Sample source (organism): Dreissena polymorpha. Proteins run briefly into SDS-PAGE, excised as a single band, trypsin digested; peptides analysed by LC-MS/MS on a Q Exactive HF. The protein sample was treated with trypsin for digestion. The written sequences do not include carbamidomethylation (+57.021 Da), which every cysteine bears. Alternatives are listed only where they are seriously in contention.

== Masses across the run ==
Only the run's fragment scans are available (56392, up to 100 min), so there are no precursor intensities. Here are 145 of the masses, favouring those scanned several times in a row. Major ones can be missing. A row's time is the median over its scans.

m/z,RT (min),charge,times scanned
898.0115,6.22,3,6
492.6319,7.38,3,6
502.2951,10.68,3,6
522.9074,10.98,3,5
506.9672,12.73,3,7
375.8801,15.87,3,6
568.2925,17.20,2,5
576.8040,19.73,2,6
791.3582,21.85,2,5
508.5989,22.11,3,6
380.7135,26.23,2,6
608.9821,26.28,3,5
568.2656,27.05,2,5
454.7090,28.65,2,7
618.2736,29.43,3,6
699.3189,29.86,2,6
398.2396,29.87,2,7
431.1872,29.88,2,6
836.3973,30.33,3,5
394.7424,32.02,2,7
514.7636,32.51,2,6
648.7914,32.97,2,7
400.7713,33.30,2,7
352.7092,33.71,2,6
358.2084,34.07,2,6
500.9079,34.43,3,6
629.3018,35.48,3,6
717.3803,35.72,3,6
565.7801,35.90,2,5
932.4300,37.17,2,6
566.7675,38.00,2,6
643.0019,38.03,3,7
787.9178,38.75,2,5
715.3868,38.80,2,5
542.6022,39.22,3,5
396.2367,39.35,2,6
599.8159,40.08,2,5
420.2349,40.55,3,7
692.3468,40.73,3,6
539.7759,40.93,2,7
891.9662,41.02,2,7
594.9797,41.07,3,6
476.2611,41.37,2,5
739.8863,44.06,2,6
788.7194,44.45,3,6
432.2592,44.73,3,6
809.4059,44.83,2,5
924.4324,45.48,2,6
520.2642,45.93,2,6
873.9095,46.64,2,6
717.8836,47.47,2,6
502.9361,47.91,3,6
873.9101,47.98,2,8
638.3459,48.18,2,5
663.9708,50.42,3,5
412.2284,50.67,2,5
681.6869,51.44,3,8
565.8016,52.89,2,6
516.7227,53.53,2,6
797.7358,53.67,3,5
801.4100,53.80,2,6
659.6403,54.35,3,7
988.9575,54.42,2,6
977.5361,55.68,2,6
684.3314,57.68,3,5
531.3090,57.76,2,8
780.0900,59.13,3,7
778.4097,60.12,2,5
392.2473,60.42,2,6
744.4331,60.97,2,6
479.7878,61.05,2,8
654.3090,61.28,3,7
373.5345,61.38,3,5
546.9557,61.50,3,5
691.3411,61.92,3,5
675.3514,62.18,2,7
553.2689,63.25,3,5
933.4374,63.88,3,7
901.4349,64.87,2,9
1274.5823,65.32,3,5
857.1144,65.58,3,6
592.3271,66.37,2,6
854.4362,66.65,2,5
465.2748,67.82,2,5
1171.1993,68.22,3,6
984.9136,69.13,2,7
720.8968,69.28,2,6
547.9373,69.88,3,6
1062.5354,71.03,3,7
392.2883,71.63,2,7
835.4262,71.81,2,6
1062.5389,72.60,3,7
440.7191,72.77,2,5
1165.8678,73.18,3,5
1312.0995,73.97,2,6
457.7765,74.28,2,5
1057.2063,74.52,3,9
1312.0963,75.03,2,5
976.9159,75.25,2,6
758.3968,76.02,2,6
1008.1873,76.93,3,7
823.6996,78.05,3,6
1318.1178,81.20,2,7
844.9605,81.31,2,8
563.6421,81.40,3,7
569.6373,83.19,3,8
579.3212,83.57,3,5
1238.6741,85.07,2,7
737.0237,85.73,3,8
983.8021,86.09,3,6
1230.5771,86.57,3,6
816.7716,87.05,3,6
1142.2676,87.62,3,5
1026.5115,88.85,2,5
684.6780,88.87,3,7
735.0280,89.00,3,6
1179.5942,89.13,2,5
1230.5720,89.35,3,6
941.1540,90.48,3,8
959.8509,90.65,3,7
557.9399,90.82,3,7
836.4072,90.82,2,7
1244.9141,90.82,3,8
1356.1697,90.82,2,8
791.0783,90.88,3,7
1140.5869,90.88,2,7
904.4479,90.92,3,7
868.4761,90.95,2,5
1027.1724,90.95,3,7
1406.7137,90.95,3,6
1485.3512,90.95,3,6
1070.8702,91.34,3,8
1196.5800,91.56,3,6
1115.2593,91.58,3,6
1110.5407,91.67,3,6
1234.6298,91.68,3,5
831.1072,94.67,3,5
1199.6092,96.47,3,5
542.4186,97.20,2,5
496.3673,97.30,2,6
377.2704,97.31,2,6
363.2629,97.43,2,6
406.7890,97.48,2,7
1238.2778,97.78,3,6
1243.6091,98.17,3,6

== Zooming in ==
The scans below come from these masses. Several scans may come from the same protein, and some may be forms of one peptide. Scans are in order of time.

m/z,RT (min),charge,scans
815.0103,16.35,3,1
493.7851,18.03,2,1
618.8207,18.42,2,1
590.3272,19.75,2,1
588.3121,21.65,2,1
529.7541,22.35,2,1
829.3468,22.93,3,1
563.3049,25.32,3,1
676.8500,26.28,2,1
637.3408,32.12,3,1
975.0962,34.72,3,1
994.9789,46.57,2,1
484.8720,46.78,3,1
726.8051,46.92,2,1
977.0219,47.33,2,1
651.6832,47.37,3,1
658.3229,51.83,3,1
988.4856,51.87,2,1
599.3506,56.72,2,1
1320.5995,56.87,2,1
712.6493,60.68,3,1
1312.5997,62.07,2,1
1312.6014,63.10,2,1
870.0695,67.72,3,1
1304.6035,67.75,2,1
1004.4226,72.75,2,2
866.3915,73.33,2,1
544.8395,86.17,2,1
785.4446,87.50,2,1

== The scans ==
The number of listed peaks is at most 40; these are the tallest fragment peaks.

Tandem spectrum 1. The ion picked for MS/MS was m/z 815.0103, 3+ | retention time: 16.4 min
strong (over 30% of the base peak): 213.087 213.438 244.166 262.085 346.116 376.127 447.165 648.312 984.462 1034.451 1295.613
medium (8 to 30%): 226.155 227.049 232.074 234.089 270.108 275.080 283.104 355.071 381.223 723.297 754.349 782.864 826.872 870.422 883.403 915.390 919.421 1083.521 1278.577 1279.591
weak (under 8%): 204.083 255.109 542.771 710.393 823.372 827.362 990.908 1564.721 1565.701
Fragment annotation:
mz,ion
244.166,y2
381.223,y3
710.393,y6
870.422,y7
984.462,y8
1295.613,y11
648.312,y11(2+)
754.349,y13(2+)
1564.721,y14
782.864,y14(2+)
883.403,y16(2+)
1034.451,y19(2+)
262.085,b2
376.127,b3
447.165,b4
226.155,y2-H2O
1278.577,y11-NH3
234.089,a2
213.087,internal PD
232.074,internal AC
270.108,internal GPD
275.080,internal CN
346.116,internal CNA
1279.591,y11-NH3 iso1
Best hit: TCNACANSGPDPDVNCSNKHPK, probability 0.99

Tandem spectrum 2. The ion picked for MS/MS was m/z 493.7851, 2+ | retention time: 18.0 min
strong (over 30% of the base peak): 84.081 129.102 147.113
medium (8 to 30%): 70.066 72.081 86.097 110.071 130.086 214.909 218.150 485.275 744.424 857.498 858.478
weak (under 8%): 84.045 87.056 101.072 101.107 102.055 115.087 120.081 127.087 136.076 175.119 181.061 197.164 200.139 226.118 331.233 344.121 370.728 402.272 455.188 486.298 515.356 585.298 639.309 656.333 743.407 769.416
Fragment annotation:
mz,ion
147.113,y1
218.150,y2
331.233,y3
402.272,y4
515.356,y5
744.424,y7
585.298,b5
656.333,b6
769.416,b7
129.102,y1-H2O
130.086,y1-NH3
200.139,y2-H2O
226.118,b2-NH3
455.188,b4-NH3
639.309,b6-NH3
101.107,a1
485.275,parent-NH3(2+)
344.121,internal NND
84.081,K-NH3 immonium
86.097,L/I immonium
87.056,N immonium
Best hit: KNNDIALAK, probability 0.99

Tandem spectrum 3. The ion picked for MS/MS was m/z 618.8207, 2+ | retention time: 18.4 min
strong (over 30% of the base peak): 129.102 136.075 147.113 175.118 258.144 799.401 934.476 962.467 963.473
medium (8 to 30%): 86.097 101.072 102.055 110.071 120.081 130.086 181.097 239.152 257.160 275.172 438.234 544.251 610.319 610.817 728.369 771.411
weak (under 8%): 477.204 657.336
Fragment annotation:
mz,ion
147.113,y1
275.172,y2
438.234,y3
544.251,b5
657.336,b6
728.369,b7
799.401,b8
962.467,b9
129.102,y1-H2O
130.086,y1-NH3
257.160,y2-H2O
258.144,y2-NH3
771.411,a8
934.476,a9
86.097,L/I immonium
101.072,Q immonium
102.055,E immonium
136.075,Y immonium
963.473,b9 iso1
Best hit: GRESNIAAYQK, probability 0.99

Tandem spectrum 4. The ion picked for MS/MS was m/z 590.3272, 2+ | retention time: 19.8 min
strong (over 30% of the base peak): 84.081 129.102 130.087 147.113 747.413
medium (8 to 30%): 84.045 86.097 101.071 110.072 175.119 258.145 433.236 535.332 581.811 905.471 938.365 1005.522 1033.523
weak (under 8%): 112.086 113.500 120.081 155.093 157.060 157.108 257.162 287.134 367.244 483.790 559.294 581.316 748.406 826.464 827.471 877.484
Fragment annotation:
mz,ion
147.113,y1
433.236,y4
367.244,b3
535.332,b5
747.413,b7
905.471,b9
1033.523,b10
129.102,y1-H2O
130.087,y1-NH3
257.162,y2-H2O
258.145,y2-NH3
1005.522,y10-H2O
877.484,a9
581.316,parent-H2O(2+)
581.811,parent-NH3(2+)
287.134,internal TGQ
84.045,Q-NH3 immonium
84.081,K-NH3 immonium
86.097,L/I immonium
101.071,Q immonium
112.086,R-NH3 immonium
Best hit: RPLPAPDTGQK, probability 0.99

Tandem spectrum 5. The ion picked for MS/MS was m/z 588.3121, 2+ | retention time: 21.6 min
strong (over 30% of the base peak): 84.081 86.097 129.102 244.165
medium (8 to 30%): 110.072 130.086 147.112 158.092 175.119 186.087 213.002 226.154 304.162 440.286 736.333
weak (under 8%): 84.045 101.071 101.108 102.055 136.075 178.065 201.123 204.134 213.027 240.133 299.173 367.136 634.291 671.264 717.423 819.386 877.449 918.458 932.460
Fragment annotation:
mz,ion
147.112,y1
244.165,y2
440.286,y4
877.449,y8
186.087,b2
299.173,b3
736.333,b7
932.460,b9
129.102,y1-H2O
130.086,y1-NH3
226.154,y2-H2O
158.092,a2
367.136,internal HND
84.081,K-NH3 immonium
86.097,L/I immonium
101.108,K immonium
110.072,H immonium
Best hit: NALAHNDPVPK, probability 0.90

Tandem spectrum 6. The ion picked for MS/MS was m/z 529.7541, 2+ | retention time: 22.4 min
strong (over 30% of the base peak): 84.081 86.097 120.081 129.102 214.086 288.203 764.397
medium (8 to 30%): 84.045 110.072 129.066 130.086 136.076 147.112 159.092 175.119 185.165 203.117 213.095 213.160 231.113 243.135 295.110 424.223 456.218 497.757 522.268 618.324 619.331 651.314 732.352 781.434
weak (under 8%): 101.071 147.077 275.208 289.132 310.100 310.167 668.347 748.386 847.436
Fragment annotation:
mz,ion
147.112,y1
275.208,y2
522.268,y4
651.314,y5
764.397,y6
456.218,y7(2+)
295.110,b2
129.102,y1-H2O
130.086,y1-NH3
847.436,y7-CH4SO
231.113,b2-CH4SO
497.757,parent-CH4SO(2+)
84.045,E-H2O immonium
84.081,K-NH3 immonium
86.097,L/I immonium
120.081,F immonium
Best hit: FM[Oxidation]LESCKK, probability 0.99

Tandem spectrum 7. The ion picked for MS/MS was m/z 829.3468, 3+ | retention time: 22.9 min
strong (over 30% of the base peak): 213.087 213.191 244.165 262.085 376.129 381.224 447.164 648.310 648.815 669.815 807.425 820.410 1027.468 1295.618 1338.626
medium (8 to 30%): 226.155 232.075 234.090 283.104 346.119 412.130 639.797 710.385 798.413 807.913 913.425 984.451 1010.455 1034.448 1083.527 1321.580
Fragment annotation:
mz,ion
244.165,y2
381.224,y3
913.425,y7
1027.468,y8
1338.626,y11
669.815,y11(2+)
262.085,b2
376.129,b3
447.164,b4
226.155,y2-H2O
1010.455,y8-NH3
1321.580,y11-NH3
234.090,a2
213.087,internal PD
232.075,internal AC
346.119,internal CNA
Best hit: TCNACANSGPDPDVNCSNK[Carbamyl]HPK, probability 0.30

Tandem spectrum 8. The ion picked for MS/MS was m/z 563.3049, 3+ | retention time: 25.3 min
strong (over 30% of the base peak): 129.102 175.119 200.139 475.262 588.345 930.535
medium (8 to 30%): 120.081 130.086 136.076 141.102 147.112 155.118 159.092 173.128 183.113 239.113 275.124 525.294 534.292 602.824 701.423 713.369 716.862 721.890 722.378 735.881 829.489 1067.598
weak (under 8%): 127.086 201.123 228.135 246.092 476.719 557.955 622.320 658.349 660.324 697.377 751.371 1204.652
Fragment annotation:
mz,ion
175.119,y1
475.262,y5
588.345,y6
701.423,y7
829.489,y8
930.535,y9
1067.598,y10
534.292,y10(2+)
1204.652,y11
602.824,y11(2+)
228.135,b2
525.294,y10-H2O(2+)
658.349,y12-NH3(2+)
721.890,y13-H2O(2+)
722.378,y13-NH3(2+)
200.139,a2
239.113,internal HT
275.124,internal HH
Best hit: NIQQHHTQLLGSGVR, probability 0.99

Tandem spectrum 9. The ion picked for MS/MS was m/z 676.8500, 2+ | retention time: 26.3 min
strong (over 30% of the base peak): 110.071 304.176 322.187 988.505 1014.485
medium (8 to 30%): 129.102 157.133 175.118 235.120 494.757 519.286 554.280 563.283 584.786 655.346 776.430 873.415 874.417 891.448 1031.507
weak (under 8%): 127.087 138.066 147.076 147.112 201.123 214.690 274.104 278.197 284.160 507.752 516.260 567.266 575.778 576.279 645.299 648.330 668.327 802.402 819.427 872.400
Fragment annotation:
mz,ion
175.118,y1
519.286,y5
648.330,y6
819.427,y7
1031.507,y9
516.260,y9(2+)
584.786,y10(2+)
322.187,b3
802.402,y7-NH3
1014.485,y9-NH3
575.778,y10-H2O(2+)
576.279,y10-NH3(2+)
304.176,b3-H2O
157.133,a2
668.327,parent-NH3(2+)
201.123,internal SI
235.120,internal HP
110.071,H immonium
Best hit: ALHPDK[Carbamyl]ESSIGR, probability 0.65

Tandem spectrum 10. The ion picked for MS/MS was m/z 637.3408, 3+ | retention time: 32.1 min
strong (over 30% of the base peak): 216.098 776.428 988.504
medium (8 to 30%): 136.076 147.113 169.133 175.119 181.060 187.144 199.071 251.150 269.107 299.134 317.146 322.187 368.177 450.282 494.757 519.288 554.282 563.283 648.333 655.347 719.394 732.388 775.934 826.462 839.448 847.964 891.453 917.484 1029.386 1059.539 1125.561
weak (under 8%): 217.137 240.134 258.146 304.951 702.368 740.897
Fragment annotation:
mz,ion
175.119,y1
519.288,y5
648.333,y6
776.428,y7
891.453,y8
988.504,y9
494.757,y9(2+)
1125.561,y10
563.283,y10(2+)
655.347,y12(2+)
740.897,y13(2+)
847.964,y15(2+)
216.098,b2
317.146,b3
554.282,y10-H2O(2+)
732.388,y13-NH3(2+)
839.448,y15-NH3(2+)
199.071,b2-NH3
299.134,b3-H2O
240.134,internal KE-H2O
251.150,internal LH
258.146,internal KE
322.187,internal ALH
Best hit: SQTIK[Carbamyl]ALHPDKESSIGR, probability 0.90

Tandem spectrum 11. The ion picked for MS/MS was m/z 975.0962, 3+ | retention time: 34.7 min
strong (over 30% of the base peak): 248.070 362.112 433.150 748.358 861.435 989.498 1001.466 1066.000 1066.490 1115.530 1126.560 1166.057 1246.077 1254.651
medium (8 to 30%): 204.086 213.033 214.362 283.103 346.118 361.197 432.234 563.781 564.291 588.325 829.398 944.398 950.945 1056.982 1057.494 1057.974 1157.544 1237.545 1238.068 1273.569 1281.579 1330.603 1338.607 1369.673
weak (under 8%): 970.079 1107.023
Fragment annotation:
mz,ion
432.234,y3
588.325,y5
748.358,y6
861.435,y7
989.498,y8
1126.560,y9
563.781,y9(2+)
1254.651,y10
1369.673,y11
829.398,y13(2+)
950.945,y15(2+)
1001.466,y16(2+)
1066.000,y17(2+)
1115.530,y18(2+)
1166.057,y19(2+)
1246.077,y20(2+)
1281.579,y21(2+)
1338.607,y22(2+)
248.070,b2
362.112,b3
433.150,b4
1056.982,y17-H2O(2+)
1057.494,y17-NH3(2+)
1107.023,y18-NH3(2+)
1157.544,y19-NH3(2+)
1237.545,y20-NH3(2+)
346.118,internal CNA
Best hit: SCNACTVETNECKDKHQLCGVWAR, probability 0.99

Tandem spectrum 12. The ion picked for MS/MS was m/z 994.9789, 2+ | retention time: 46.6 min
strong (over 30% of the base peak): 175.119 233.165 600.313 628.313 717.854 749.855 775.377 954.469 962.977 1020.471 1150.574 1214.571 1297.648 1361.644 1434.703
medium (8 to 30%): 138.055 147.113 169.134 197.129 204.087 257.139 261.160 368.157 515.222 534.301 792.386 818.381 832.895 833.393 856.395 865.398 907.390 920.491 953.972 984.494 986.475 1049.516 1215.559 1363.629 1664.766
Fragment annotation:
mz,ion
175.119,y1
856.395,y6
984.494,y7
1214.571,y9
1361.644,y10
749.855,y11(2+)
261.160,b2
628.313,b5
775.377,b6
534.301,y4-CH4SO
792.386,y6-CH4SO
920.491,y7-CH4SO
1150.574,y9-CH4SO
1297.648,y10-CH4SO
1434.703,y11-CH4SO
717.854,y11-CH4SO(2+)
233.165,a2
600.313,a5
962.977,parent-CH4SO(2+)
986.475,parent-NH3(2+)
368.157,internal TEH
515.222,internal TEHF
Best hit: FITEHFTEKEEYM[Oxidation]IR, probability 0.99

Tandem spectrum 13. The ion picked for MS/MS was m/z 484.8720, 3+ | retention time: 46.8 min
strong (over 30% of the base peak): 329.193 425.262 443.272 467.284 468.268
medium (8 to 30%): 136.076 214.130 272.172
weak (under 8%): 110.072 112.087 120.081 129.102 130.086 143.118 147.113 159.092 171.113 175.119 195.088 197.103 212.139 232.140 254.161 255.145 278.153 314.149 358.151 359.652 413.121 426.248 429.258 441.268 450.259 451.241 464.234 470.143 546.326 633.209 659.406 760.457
Fragment annotation:
mz,ion
147.113,y1
278.153,y2
464.234,y3
358.151,b3
633.209,b5
129.102,y1-H2O
130.086,y1-NH3
110.072,H immonium
136.076,Y immonium
159.092,W immonium
Best hit: YGHCDLNEWMK, probability 0.90

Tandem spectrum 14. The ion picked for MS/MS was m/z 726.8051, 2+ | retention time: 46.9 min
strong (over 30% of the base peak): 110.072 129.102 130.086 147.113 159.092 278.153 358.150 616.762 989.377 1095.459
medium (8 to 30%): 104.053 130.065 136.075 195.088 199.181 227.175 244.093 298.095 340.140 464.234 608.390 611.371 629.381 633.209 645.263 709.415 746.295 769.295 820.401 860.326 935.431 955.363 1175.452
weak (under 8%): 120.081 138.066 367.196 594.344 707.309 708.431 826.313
Same neutral mass as scan 13, at another charge and at about the same time. Recurring here: scan 13's b3, b5, y1, y2 and y3.
Fragment annotation:
mz,ion
147.113,y1
278.153,y2
464.234,y3
707.309,y5
820.401,y6
935.431,y7
1095.459,y8
616.762,y9(2+)
358.150,b3
633.209,b5
746.295,b6
860.326,b7
989.377,b8
1175.452,b9
129.102,y1-H2O
130.086,y1-NH3
340.140,b3-H2O
195.088,internal GH
244.093,internal NE
298.095,internal HC
104.053,M immonium
110.072,H immonium
136.075,Y immonium
159.092,W immonium
Best hit: YGHCDLNEWMK, probability 0.99

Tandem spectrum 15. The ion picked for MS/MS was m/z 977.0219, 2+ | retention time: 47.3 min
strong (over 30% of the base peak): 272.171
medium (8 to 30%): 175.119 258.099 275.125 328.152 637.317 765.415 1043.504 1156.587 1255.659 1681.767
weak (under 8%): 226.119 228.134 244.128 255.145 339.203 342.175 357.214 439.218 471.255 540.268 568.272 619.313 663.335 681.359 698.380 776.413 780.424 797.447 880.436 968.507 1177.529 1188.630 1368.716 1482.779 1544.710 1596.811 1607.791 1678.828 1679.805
Fragment annotation:
mz,ion
439.218,y3
540.268,y4
637.317,y5
765.415,y6
880.436,y7
1043.504,y8
1156.587,y9
1255.659,y10
1368.716,y11
1482.779,y12
1596.811,y13
244.128,b2
357.214,b3
471.255,b4
698.380,b6
797.447,b7
1188.630,b10
619.313,y5-H2O
226.119,b2-H2O
339.203,b3-H2O
568.272,b5-NH3
681.359,b6-NH3
780.424,b7-NH3
968.507,parent-NH3(2+)
228.134,internal LN
342.175,internal LNN
Best hit: DKLNNLVLYDKPTYEK, probability 0.99
Probably co-isolated: HHAGFLISLQCGGSTDPR (2+, m/z 976.97): y1 175.119, y2 272.171, b2 275.125, b6 663.335, b7 776.413, y11 1177.529, y15 1607.791, y16 1678.828, b16 1681.767

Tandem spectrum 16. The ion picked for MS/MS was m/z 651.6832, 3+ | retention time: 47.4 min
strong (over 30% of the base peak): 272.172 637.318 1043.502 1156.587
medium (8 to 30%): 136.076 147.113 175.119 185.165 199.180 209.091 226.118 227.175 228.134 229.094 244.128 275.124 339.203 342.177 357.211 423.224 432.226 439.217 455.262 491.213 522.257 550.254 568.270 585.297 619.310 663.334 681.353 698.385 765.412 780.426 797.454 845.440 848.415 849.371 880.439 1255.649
Same neutral mass as scan 15, in a different charge state and at about the same time. The peaks in common include that scan's b7, y3, y5, y6, y7, y8, y9 and y10.
Fragment annotation:
mz,ion
147.113,y1
439.217,y3
637.318,y5
765.412,y6
880.439,y7
1043.502,y8
522.257,y8(2+)
1156.587,y9
1255.649,y10
244.128,b2
357.211,b3
585.297,b5
698.385,b6
797.454,b7
619.310,y5-H2O
226.118,b2-H2O
339.203,b3-H2O
568.270,b5-NH3
681.353,b6-NH3
780.426,b7-NH3
228.134,internal LN
229.094,internal NN
342.177,internal LNN
455.262,internal LNNL
491.213,internal PTYE
136.076,Y immonium
Best hit: DKLNNLVLYDKPTYEK, probability 0.99

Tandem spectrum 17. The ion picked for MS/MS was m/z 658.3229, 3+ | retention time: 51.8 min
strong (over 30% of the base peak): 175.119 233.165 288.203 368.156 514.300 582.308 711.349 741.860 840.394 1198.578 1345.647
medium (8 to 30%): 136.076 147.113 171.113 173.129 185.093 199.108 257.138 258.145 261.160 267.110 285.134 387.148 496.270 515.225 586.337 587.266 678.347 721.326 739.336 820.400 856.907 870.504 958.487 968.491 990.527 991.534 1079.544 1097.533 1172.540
Relative to scan 12, the neutral mass is about 16.00 Da lighter. The peaks in common include that scan's b2 and y1. Shifted by that mass, divided by the ion's charge: scan 12's y6 to 840.394, y7 to 968.491, y9 to 1198.578, y10 to 1345.647, y11(2+) to 741.860.
Fragment annotation:
mz,ion
175.119,y1
288.203,y2
582.308,y4
711.349,y5
840.394,y6
968.491,y7
1097.533,y8
1198.578,y9
1345.647,y10
741.860,y11(2+)
856.907,y13(2+)
261.160,b2
233.165,a2
257.138,internal HF-CO
258.145,internal EK
267.110,internal EH
285.134,internal HF
368.156,internal TEH
515.225,internal TEHF
136.076,Y immonium
Best hit: FITEHFTEKEEYMIR, probability 0.99

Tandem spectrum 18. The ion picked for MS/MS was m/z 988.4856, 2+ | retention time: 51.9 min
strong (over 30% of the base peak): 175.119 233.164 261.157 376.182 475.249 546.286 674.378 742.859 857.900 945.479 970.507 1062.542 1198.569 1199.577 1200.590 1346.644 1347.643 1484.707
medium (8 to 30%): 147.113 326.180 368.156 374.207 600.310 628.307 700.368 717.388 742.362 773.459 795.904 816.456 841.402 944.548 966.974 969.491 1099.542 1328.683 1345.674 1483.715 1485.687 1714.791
Fragment annotation:
mz,ion
175.119,y1
1198.569,y9
261.157,b2
628.307,b5
233.164,a2
600.310,a5
1199.577,y9 iso1
1200.590,y9 iso2
Best hit: FITEHFTEKEEYMIR via the M+3 peak, probability 0.70

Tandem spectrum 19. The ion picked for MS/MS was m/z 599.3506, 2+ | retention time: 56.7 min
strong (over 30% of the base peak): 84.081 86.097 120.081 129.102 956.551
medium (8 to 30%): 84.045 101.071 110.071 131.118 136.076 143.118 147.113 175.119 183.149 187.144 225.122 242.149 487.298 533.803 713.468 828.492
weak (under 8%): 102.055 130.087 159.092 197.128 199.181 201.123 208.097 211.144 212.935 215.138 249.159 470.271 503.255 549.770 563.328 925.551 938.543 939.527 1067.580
Fragment annotation:
mz,ion
175.119,y1
487.298,y4
713.468,y6
828.492,y7
956.551,y8
242.149,b2
470.271,y4-NH3
938.543,y8-H2O
939.527,y8-NH3
1067.580,y9-NH3
533.803,y9-H2O(2+)
225.122,b2-NH3
84.045,Q-NH3 immonium
86.097,L/I immonium
101.071,Q immonium
Best hit: LQQDLIAQIR, probability 0.99

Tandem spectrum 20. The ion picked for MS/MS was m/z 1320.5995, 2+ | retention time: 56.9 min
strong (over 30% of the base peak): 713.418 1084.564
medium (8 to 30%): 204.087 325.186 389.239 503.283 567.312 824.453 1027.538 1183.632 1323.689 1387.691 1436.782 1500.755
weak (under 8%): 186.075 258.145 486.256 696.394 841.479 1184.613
Fragment annotation:
mz,ion
389.239,y3
503.283,y4
713.418,y6
841.479,y7
1027.538,y9
1084.564,y10
1183.632,y11
1387.691,y13
258.145,y2-H2O
486.256,y4-NH3
696.394,y6-NH3
824.453,y7-NH3
1323.689,y13-CH4SO
1436.782,y14-CH4SO
325.186,internal PLN
567.312,internal PLNLE
Best hit: FQNGM[Oxidation]GCNSQLGM[Oxidation]VGGEQPLNLEK, probability 0.90

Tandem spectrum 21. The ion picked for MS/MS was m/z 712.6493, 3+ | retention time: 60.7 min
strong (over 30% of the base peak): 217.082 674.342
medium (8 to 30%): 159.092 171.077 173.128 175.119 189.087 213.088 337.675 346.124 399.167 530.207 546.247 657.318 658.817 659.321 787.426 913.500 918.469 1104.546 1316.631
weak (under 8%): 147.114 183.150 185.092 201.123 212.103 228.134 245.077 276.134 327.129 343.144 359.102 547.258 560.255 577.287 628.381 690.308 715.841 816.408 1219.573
Fragment annotation:
mz,ion
147.114,y1
577.287,y4
674.342,y5
337.675,y5(2+)
787.426,y6
918.469,y7
1104.546,y8
1219.573,y9
1316.631,y10
658.817,y10(2+)
715.841,y11(2+)
217.082,b2
346.124,b3
657.318,y5-NH3
189.087,a2
173.128,internal SL-CO
185.092,internal PD-CO
201.123,internal SL
212.103,internal NP
213.088,internal PD
228.134,internal LN
245.077,internal DE
327.129,internal NPD
399.167,internal PDW
530.207,internal PDWM
159.092,W immonium
659.321,y10(2+) iso1
Best hit: TDECSLNPDWMIPNCRK, probability 0.99

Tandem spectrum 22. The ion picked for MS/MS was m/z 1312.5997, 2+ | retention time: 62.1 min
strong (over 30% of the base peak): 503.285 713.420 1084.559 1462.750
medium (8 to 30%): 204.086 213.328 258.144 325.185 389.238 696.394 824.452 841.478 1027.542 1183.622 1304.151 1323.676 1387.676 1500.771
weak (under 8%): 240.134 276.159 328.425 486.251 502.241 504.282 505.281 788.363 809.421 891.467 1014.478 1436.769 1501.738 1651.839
Against scan 20, the neutral mass is about 16.00 Da lighter. Shared peaks include that scan's y3, y4, y6, y7, y9, y10, y11 and y13.
Fragment annotation:
mz,ion
276.159,y2
389.238,y3
503.285,y4
713.420,y6
841.478,y7
1027.542,y9
1084.559,y10
1183.622,y11
1387.676,y13
1500.771,y14
258.144,y2-H2O
486.251,y4-NH3
696.394,y6-NH3
824.452,y7-NH3
1436.769,y14-CH4SO
325.185,internal PLN
Best hit: FQNGMGCNSQLGM[Oxidation]VGGEQPLNLEK, probability 0.90

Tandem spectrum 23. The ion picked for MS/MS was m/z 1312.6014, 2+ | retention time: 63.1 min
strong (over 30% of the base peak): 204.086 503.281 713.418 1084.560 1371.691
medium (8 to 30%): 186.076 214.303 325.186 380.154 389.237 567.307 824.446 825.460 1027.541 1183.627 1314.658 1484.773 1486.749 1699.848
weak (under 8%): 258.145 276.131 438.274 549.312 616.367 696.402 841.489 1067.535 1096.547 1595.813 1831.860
The same precursor as scan 22. A modification may sit on another residue here, which would move the fragments between the two sites. Shared peaks include scan 22's y3, y4, y6, y9, y10 and y11.
Fragment annotation:
mz,ion
389.237,y3
503.281,y4
616.367,y5
713.418,y6
1027.541,y9
1084.560,y10
1183.627,y11
1314.658,y12
1371.691,y13
1484.773,y14
1699.848,y16
276.131,b2
258.145,y2-H2O
824.446,y7-NH3
1067.535,y10-NH3
1595.813,y15-NH3
325.186,internal PLN
Best hit: FQNGM[Oxidation]GCNSQLGMVGGEQPLNLEK, probability 0.99

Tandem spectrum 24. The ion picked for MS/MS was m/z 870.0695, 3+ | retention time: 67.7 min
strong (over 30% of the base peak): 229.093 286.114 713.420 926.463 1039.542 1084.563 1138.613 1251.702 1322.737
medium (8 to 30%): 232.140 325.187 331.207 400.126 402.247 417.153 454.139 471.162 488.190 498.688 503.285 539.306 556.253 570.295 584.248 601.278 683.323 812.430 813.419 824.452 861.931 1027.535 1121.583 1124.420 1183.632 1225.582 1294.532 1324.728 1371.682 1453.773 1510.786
Compared with scan 22, the neutral mass is about 16.00 Da lighter. Shared peaks include scan 22's y4, y6, y9, y10 and y11. Moved by the same mass: scan 22's y13 to 1371.682.
Fragment annotation:
mz,ion
503.285,y4
713.420,y6
1027.535,y9
1084.563,y10
1183.632,y11
1371.682,y13
1124.420,b10
1294.532,b12
824.452,y7-NH3
325.187,internal PLN
Best hit: FQNGMGCNSQLGMVGGEQPLNLEK, probability 0.90
Probably co-isolated: NNGMAIVLNCIHAVGR (2+, m/z 869.95): b2 229.093, y2 232.140, b3 286.114, y3 331.207, y4 402.247, b4 417.153, b5 488.190, y5 539.306, b6 601.278, y8 926.463, y9 1039.542, y10 1138.613, y11 1251.702, y12 1322.737, y13 1453.773

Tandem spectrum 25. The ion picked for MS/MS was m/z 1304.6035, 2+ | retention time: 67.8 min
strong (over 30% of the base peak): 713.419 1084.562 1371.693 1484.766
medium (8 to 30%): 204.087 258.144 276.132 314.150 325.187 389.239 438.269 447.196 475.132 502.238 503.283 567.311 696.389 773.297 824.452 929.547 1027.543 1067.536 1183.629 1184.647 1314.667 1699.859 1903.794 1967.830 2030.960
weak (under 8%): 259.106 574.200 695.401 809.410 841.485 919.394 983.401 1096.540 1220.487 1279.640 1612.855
The same neutral mass as scan 24, in a different charge state and at about the same time. Recurring here: that scan's y4, y6, y9, y10, y11 and y13.
Fragment annotation:
mz,ion
389.239,y3
503.283,y4
713.419,y6
841.485,y7
1027.543,y9
1084.562,y10
1183.629,y11
1314.667,y12
1371.693,y13
1484.766,y14
1612.855,y15
1699.859,y16
2030.960,y19
276.132,b2
447.196,b4
258.144,y2-H2O
695.401,y6-H2O
696.389,y6-NH3
824.452,y7-NH3
1067.536,y10-NH3
259.106,b2-NH3
1220.487,b11-NH3
325.187,internal PLN
438.269,internal PLNL
567.311,internal PLNLE
Best hit: FQNGMGCNSQLGMVGGEQPLNLEK, probability 0.99

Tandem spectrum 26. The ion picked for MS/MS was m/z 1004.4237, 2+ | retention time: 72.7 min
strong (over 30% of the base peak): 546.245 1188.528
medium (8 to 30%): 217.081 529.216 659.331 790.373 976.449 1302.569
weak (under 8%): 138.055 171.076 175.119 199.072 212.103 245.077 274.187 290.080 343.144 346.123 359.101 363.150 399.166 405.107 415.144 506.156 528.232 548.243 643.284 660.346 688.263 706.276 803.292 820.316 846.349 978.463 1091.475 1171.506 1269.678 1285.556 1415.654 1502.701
Relative to scan 21, this peptide measures about 128.09 Da lighter. Recurring here: scan 21's b2 and b3. Shifted by that mass: that scan's y5 to 546.245 (y4 here), y6 to 659.331 (y5 here), y7 to 790.373 (y6 here), y8 to 976.449 (y7 here), y9 to 1091.475 (y8 here).
Fragment annotation:
mz,ion
175.119,y1
546.245,y4
659.331,y5
790.373,y6
976.449,y7
1091.475,y8
1188.528,y9
1302.569,y10
1415.654,y11
1502.701,y12
217.081,b2
346.123,b3
506.156,b4
706.276,b6
820.316,b7
528.232,y4-H2O
529.216,y4-NH3
1171.506,y9-NH3
1285.556,y10-NH3
643.284,y10-NH3(2+)
199.072,b2-H2O
688.263,b6-H2O
803.292,b7-NH3
212.103,internal NP
245.077,internal DE
290.080,internal EC
399.166,internal PDW
405.107,internal DEC
Best hit: TDECSLNPDWMIPNCR, probability 0.99

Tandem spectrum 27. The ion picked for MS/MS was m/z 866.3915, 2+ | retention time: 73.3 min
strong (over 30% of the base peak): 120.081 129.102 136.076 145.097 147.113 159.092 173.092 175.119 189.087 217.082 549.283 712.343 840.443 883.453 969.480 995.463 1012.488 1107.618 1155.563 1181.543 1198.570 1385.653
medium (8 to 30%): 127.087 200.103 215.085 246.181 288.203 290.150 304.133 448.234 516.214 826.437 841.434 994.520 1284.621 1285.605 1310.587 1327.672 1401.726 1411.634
Fragment annotation:
mz,ion
175.119,y1
288.203,y2
448.234,y3
549.283,y4
712.343,y5
883.453,y6
1012.488,y7
1198.570,y8
173.092,b2
304.133,b3
995.463,y7-NH3
1181.543,y8-NH3
1310.587,y9-NH3
1411.634,y10-NH3
516.214,b5-H2O
145.097,a2
136.076,Y immonium
159.092,W immonium
Best hit: TAMTEWEK[Carbamyl]YTCLR, probability 0.90

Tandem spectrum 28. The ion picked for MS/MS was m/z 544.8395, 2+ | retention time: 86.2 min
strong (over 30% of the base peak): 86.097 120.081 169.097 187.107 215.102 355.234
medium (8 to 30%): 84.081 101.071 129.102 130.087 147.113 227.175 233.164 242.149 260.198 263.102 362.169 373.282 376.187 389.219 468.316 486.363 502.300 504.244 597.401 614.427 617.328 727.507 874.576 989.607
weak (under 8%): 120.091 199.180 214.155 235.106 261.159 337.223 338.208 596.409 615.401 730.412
Fragment annotation:
mz,ion
147.113,y1
260.198,y2
373.282,y3
486.363,y4
614.427,y5
727.507,y6
874.576,y7
989.607,y8
215.102,b2
362.169,b3
129.102,y1-H2O
130.087,y1-NH3
597.401,y5-NH3
187.107,a2
199.180,internal LL-CO
214.155,internal IQ-CO
227.175,internal LL
233.164,internal FI-CO
235.106,internal DF-CO
242.149,internal IQ
261.159,internal FI
263.102,internal DF
355.234,internal IQL
376.187,internal DFI
389.219,internal FIQ
468.316,internal IQLL
502.300,internal FIQL
504.244,internal DFIQ
84.081,K-NH3 immonium
86.097,L/I immonium
101.071,Q immonium
120.081,F immonium
Best hit: VDFIQLLLK, probability 0.99

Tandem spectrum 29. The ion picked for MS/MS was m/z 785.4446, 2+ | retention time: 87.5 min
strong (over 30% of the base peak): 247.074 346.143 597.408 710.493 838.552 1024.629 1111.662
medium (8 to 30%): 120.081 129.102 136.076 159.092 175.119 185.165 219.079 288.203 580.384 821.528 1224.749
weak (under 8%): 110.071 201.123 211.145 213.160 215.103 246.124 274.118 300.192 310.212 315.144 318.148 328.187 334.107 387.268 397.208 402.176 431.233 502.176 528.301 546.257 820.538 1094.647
Fragment annotation:
mz,ion
175.119,y1
288.203,y2
387.268,y3
597.408,y5
710.493,y6
838.552,y7
1024.629,y8
1111.662,y9
1224.749,y10
247.074,b2
346.143,b3
546.257,b5
580.384,y5-NH3
821.528,y7-NH3
219.079,a2
318.148,a3
185.165,internal VL-CO
201.123,internal LS
211.145,internal IP
213.160,internal VL
215.103,internal DV
246.124,internal SW-CO
274.118,internal SW
300.192,internal VLS
310.212,internal PLV
315.144,internal WQ
328.187,internal DVL
402.176,internal SWQ
159.092,W immonium
Best hit: MDVLSWQIPLVLR, probability 0.99

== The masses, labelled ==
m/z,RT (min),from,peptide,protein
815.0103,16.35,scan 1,TCNACANSGPDPDVNCSNKHPK,Metalloendopeptidase (A0A9D4FVU7)
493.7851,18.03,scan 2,KNNDIALAK,C2 domain-containing protein (A0A9D4M0X9)
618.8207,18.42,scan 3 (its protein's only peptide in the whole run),GRESNIAAYQK,"Phosphatidylinositol 3,4,5-trisphosphate 3-phosphatase and dual-specificity protein phosphatase PTEN (A0A9D4MC55) (rests on one peptide)"
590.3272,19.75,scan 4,RPLPAPDTGQK,C2 domain-containing protein (A0A9D4M0X9)
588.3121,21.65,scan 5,NALAHNDPVPK,C2 domain-containing protein (A0A9D4M0X9)
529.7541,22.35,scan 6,FM[Oxidation]LESCKK,Metalloendopeptidase (A0A9D4FVU7)
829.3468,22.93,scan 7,TCNACANSGPDPDVNCSNK[Carbamyl]HPK (only a guess),"Metalloendopeptidase (A0A9D4FVU7), if the peptide is right"
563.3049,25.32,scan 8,NIQQHHTQLLGSGVR,IMD domain-containing protein (A0A9D4EBR3)
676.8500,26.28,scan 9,ALHPDK[Carbamyl]ESSIGR (uncertain),"Metalloendopeptidase (A0A9D4FVU7), if the peptide is right"
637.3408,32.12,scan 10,SQTIK[Carbamyl]ALHPDKESSIGR,Metalloendopeptidase (A0A9D4FVU7)
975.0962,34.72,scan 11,SCNACTVETNECKDKHQLCGVWAR,Metalloendopeptidase (A0A9D4FVU7)
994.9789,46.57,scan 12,FITEHFTEKEEYM[Oxidation]IR,Metalloendopeptidase (A0A9D4FVU7)
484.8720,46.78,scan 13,YGHCDLNEWMK,Metalloendopeptidase (A0A9D4FVU7)
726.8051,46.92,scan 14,YGHCDLNEWMK,Metalloendopeptidase (A0A9D4FVU7)
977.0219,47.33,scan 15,DKLNNLVLYDKPTYEK,40S ribosomal protein S25 (A0A9D3YTG2)
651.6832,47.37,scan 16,DKLNNLVLYDKPTYEK,40S ribosomal protein S25 (A0A9D3YTG2)
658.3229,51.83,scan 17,FITEHFTEKEEYMIR,Metalloendopeptidase (A0A9D4FVU7)
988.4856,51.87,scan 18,FITEHFTEKEEYMIR via the M+3 peak (uncertain),"Metalloendopeptidase (A0A9D4FVU7), if the peptide is right"
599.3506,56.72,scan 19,LQQDLIAQIR,C2 domain-containing protein (A0A9D4M0X9)
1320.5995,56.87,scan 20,FQNGM[Oxidation]GCNSQLGM[Oxidation]VGGEQPLNLEK,Metalloendopeptidase (A0A9D4FVU7)
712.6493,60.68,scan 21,TDECSLNPDWMIPNCRK,Metalloendopeptidase (A0A9D4FVU7)
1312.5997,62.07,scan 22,FQNGMGCNSQLGM[Oxidation]VGGEQPLNLEK,Metalloendopeptidase (A0A9D4FVU7)
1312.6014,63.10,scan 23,FQNGM[Oxidation]GCNSQLGMVGGEQPLNLEK,Metalloendopeptidase (A0A9D4FVU7)
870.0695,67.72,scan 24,FQNGMGCNSQLGMVGGEQPLNLEK,Metalloendopeptidase (A0A9D4FVU7)
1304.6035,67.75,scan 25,FQNGMGCNSQLGMVGGEQPLNLEK,Metalloendopeptidase (A0A9D4FVU7)
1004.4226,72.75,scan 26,TDECSLNPDWMIPNCR,Metalloendopeptidase (A0A9D4FVU7)
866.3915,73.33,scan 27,TAMTEWEK[Carbamyl]YTCLR,Metalloendopeptidase (A0A9D4FVU7)
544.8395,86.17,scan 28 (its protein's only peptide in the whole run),VDFIQLLLK,Cytochrome P450 (A0A9D4MAP6) (rests on one peptide)
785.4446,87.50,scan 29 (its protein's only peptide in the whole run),MDVLSWQIPLVLR,Uncharacterized protein (A0A9D4JZ33) (rests on one peptide)

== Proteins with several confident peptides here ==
- Scans 1, 6, 10, 11, 12, 13, 14, 17, 20, 21, 22, 23, 24, 25, 26 and 27: 10 peptides of Metalloendopeptidase (DPMN_132826, A0A9D4FVU7). These scans cover residues 140-167, 181-204, 285-301, 388-395, 442-463, 528-544, 639-649 and 713-736 of its 758 residues. Scans 7, 9 and 18 may belong here too.
- Scans 2, 4, 5 and 19: 4 peptides of C2 domain-containing protein (DPMN_030489, A0A9D4M0X9). These scans cover residues 189-199, 232-240, 301-310 and 347-357 of its 665 residues.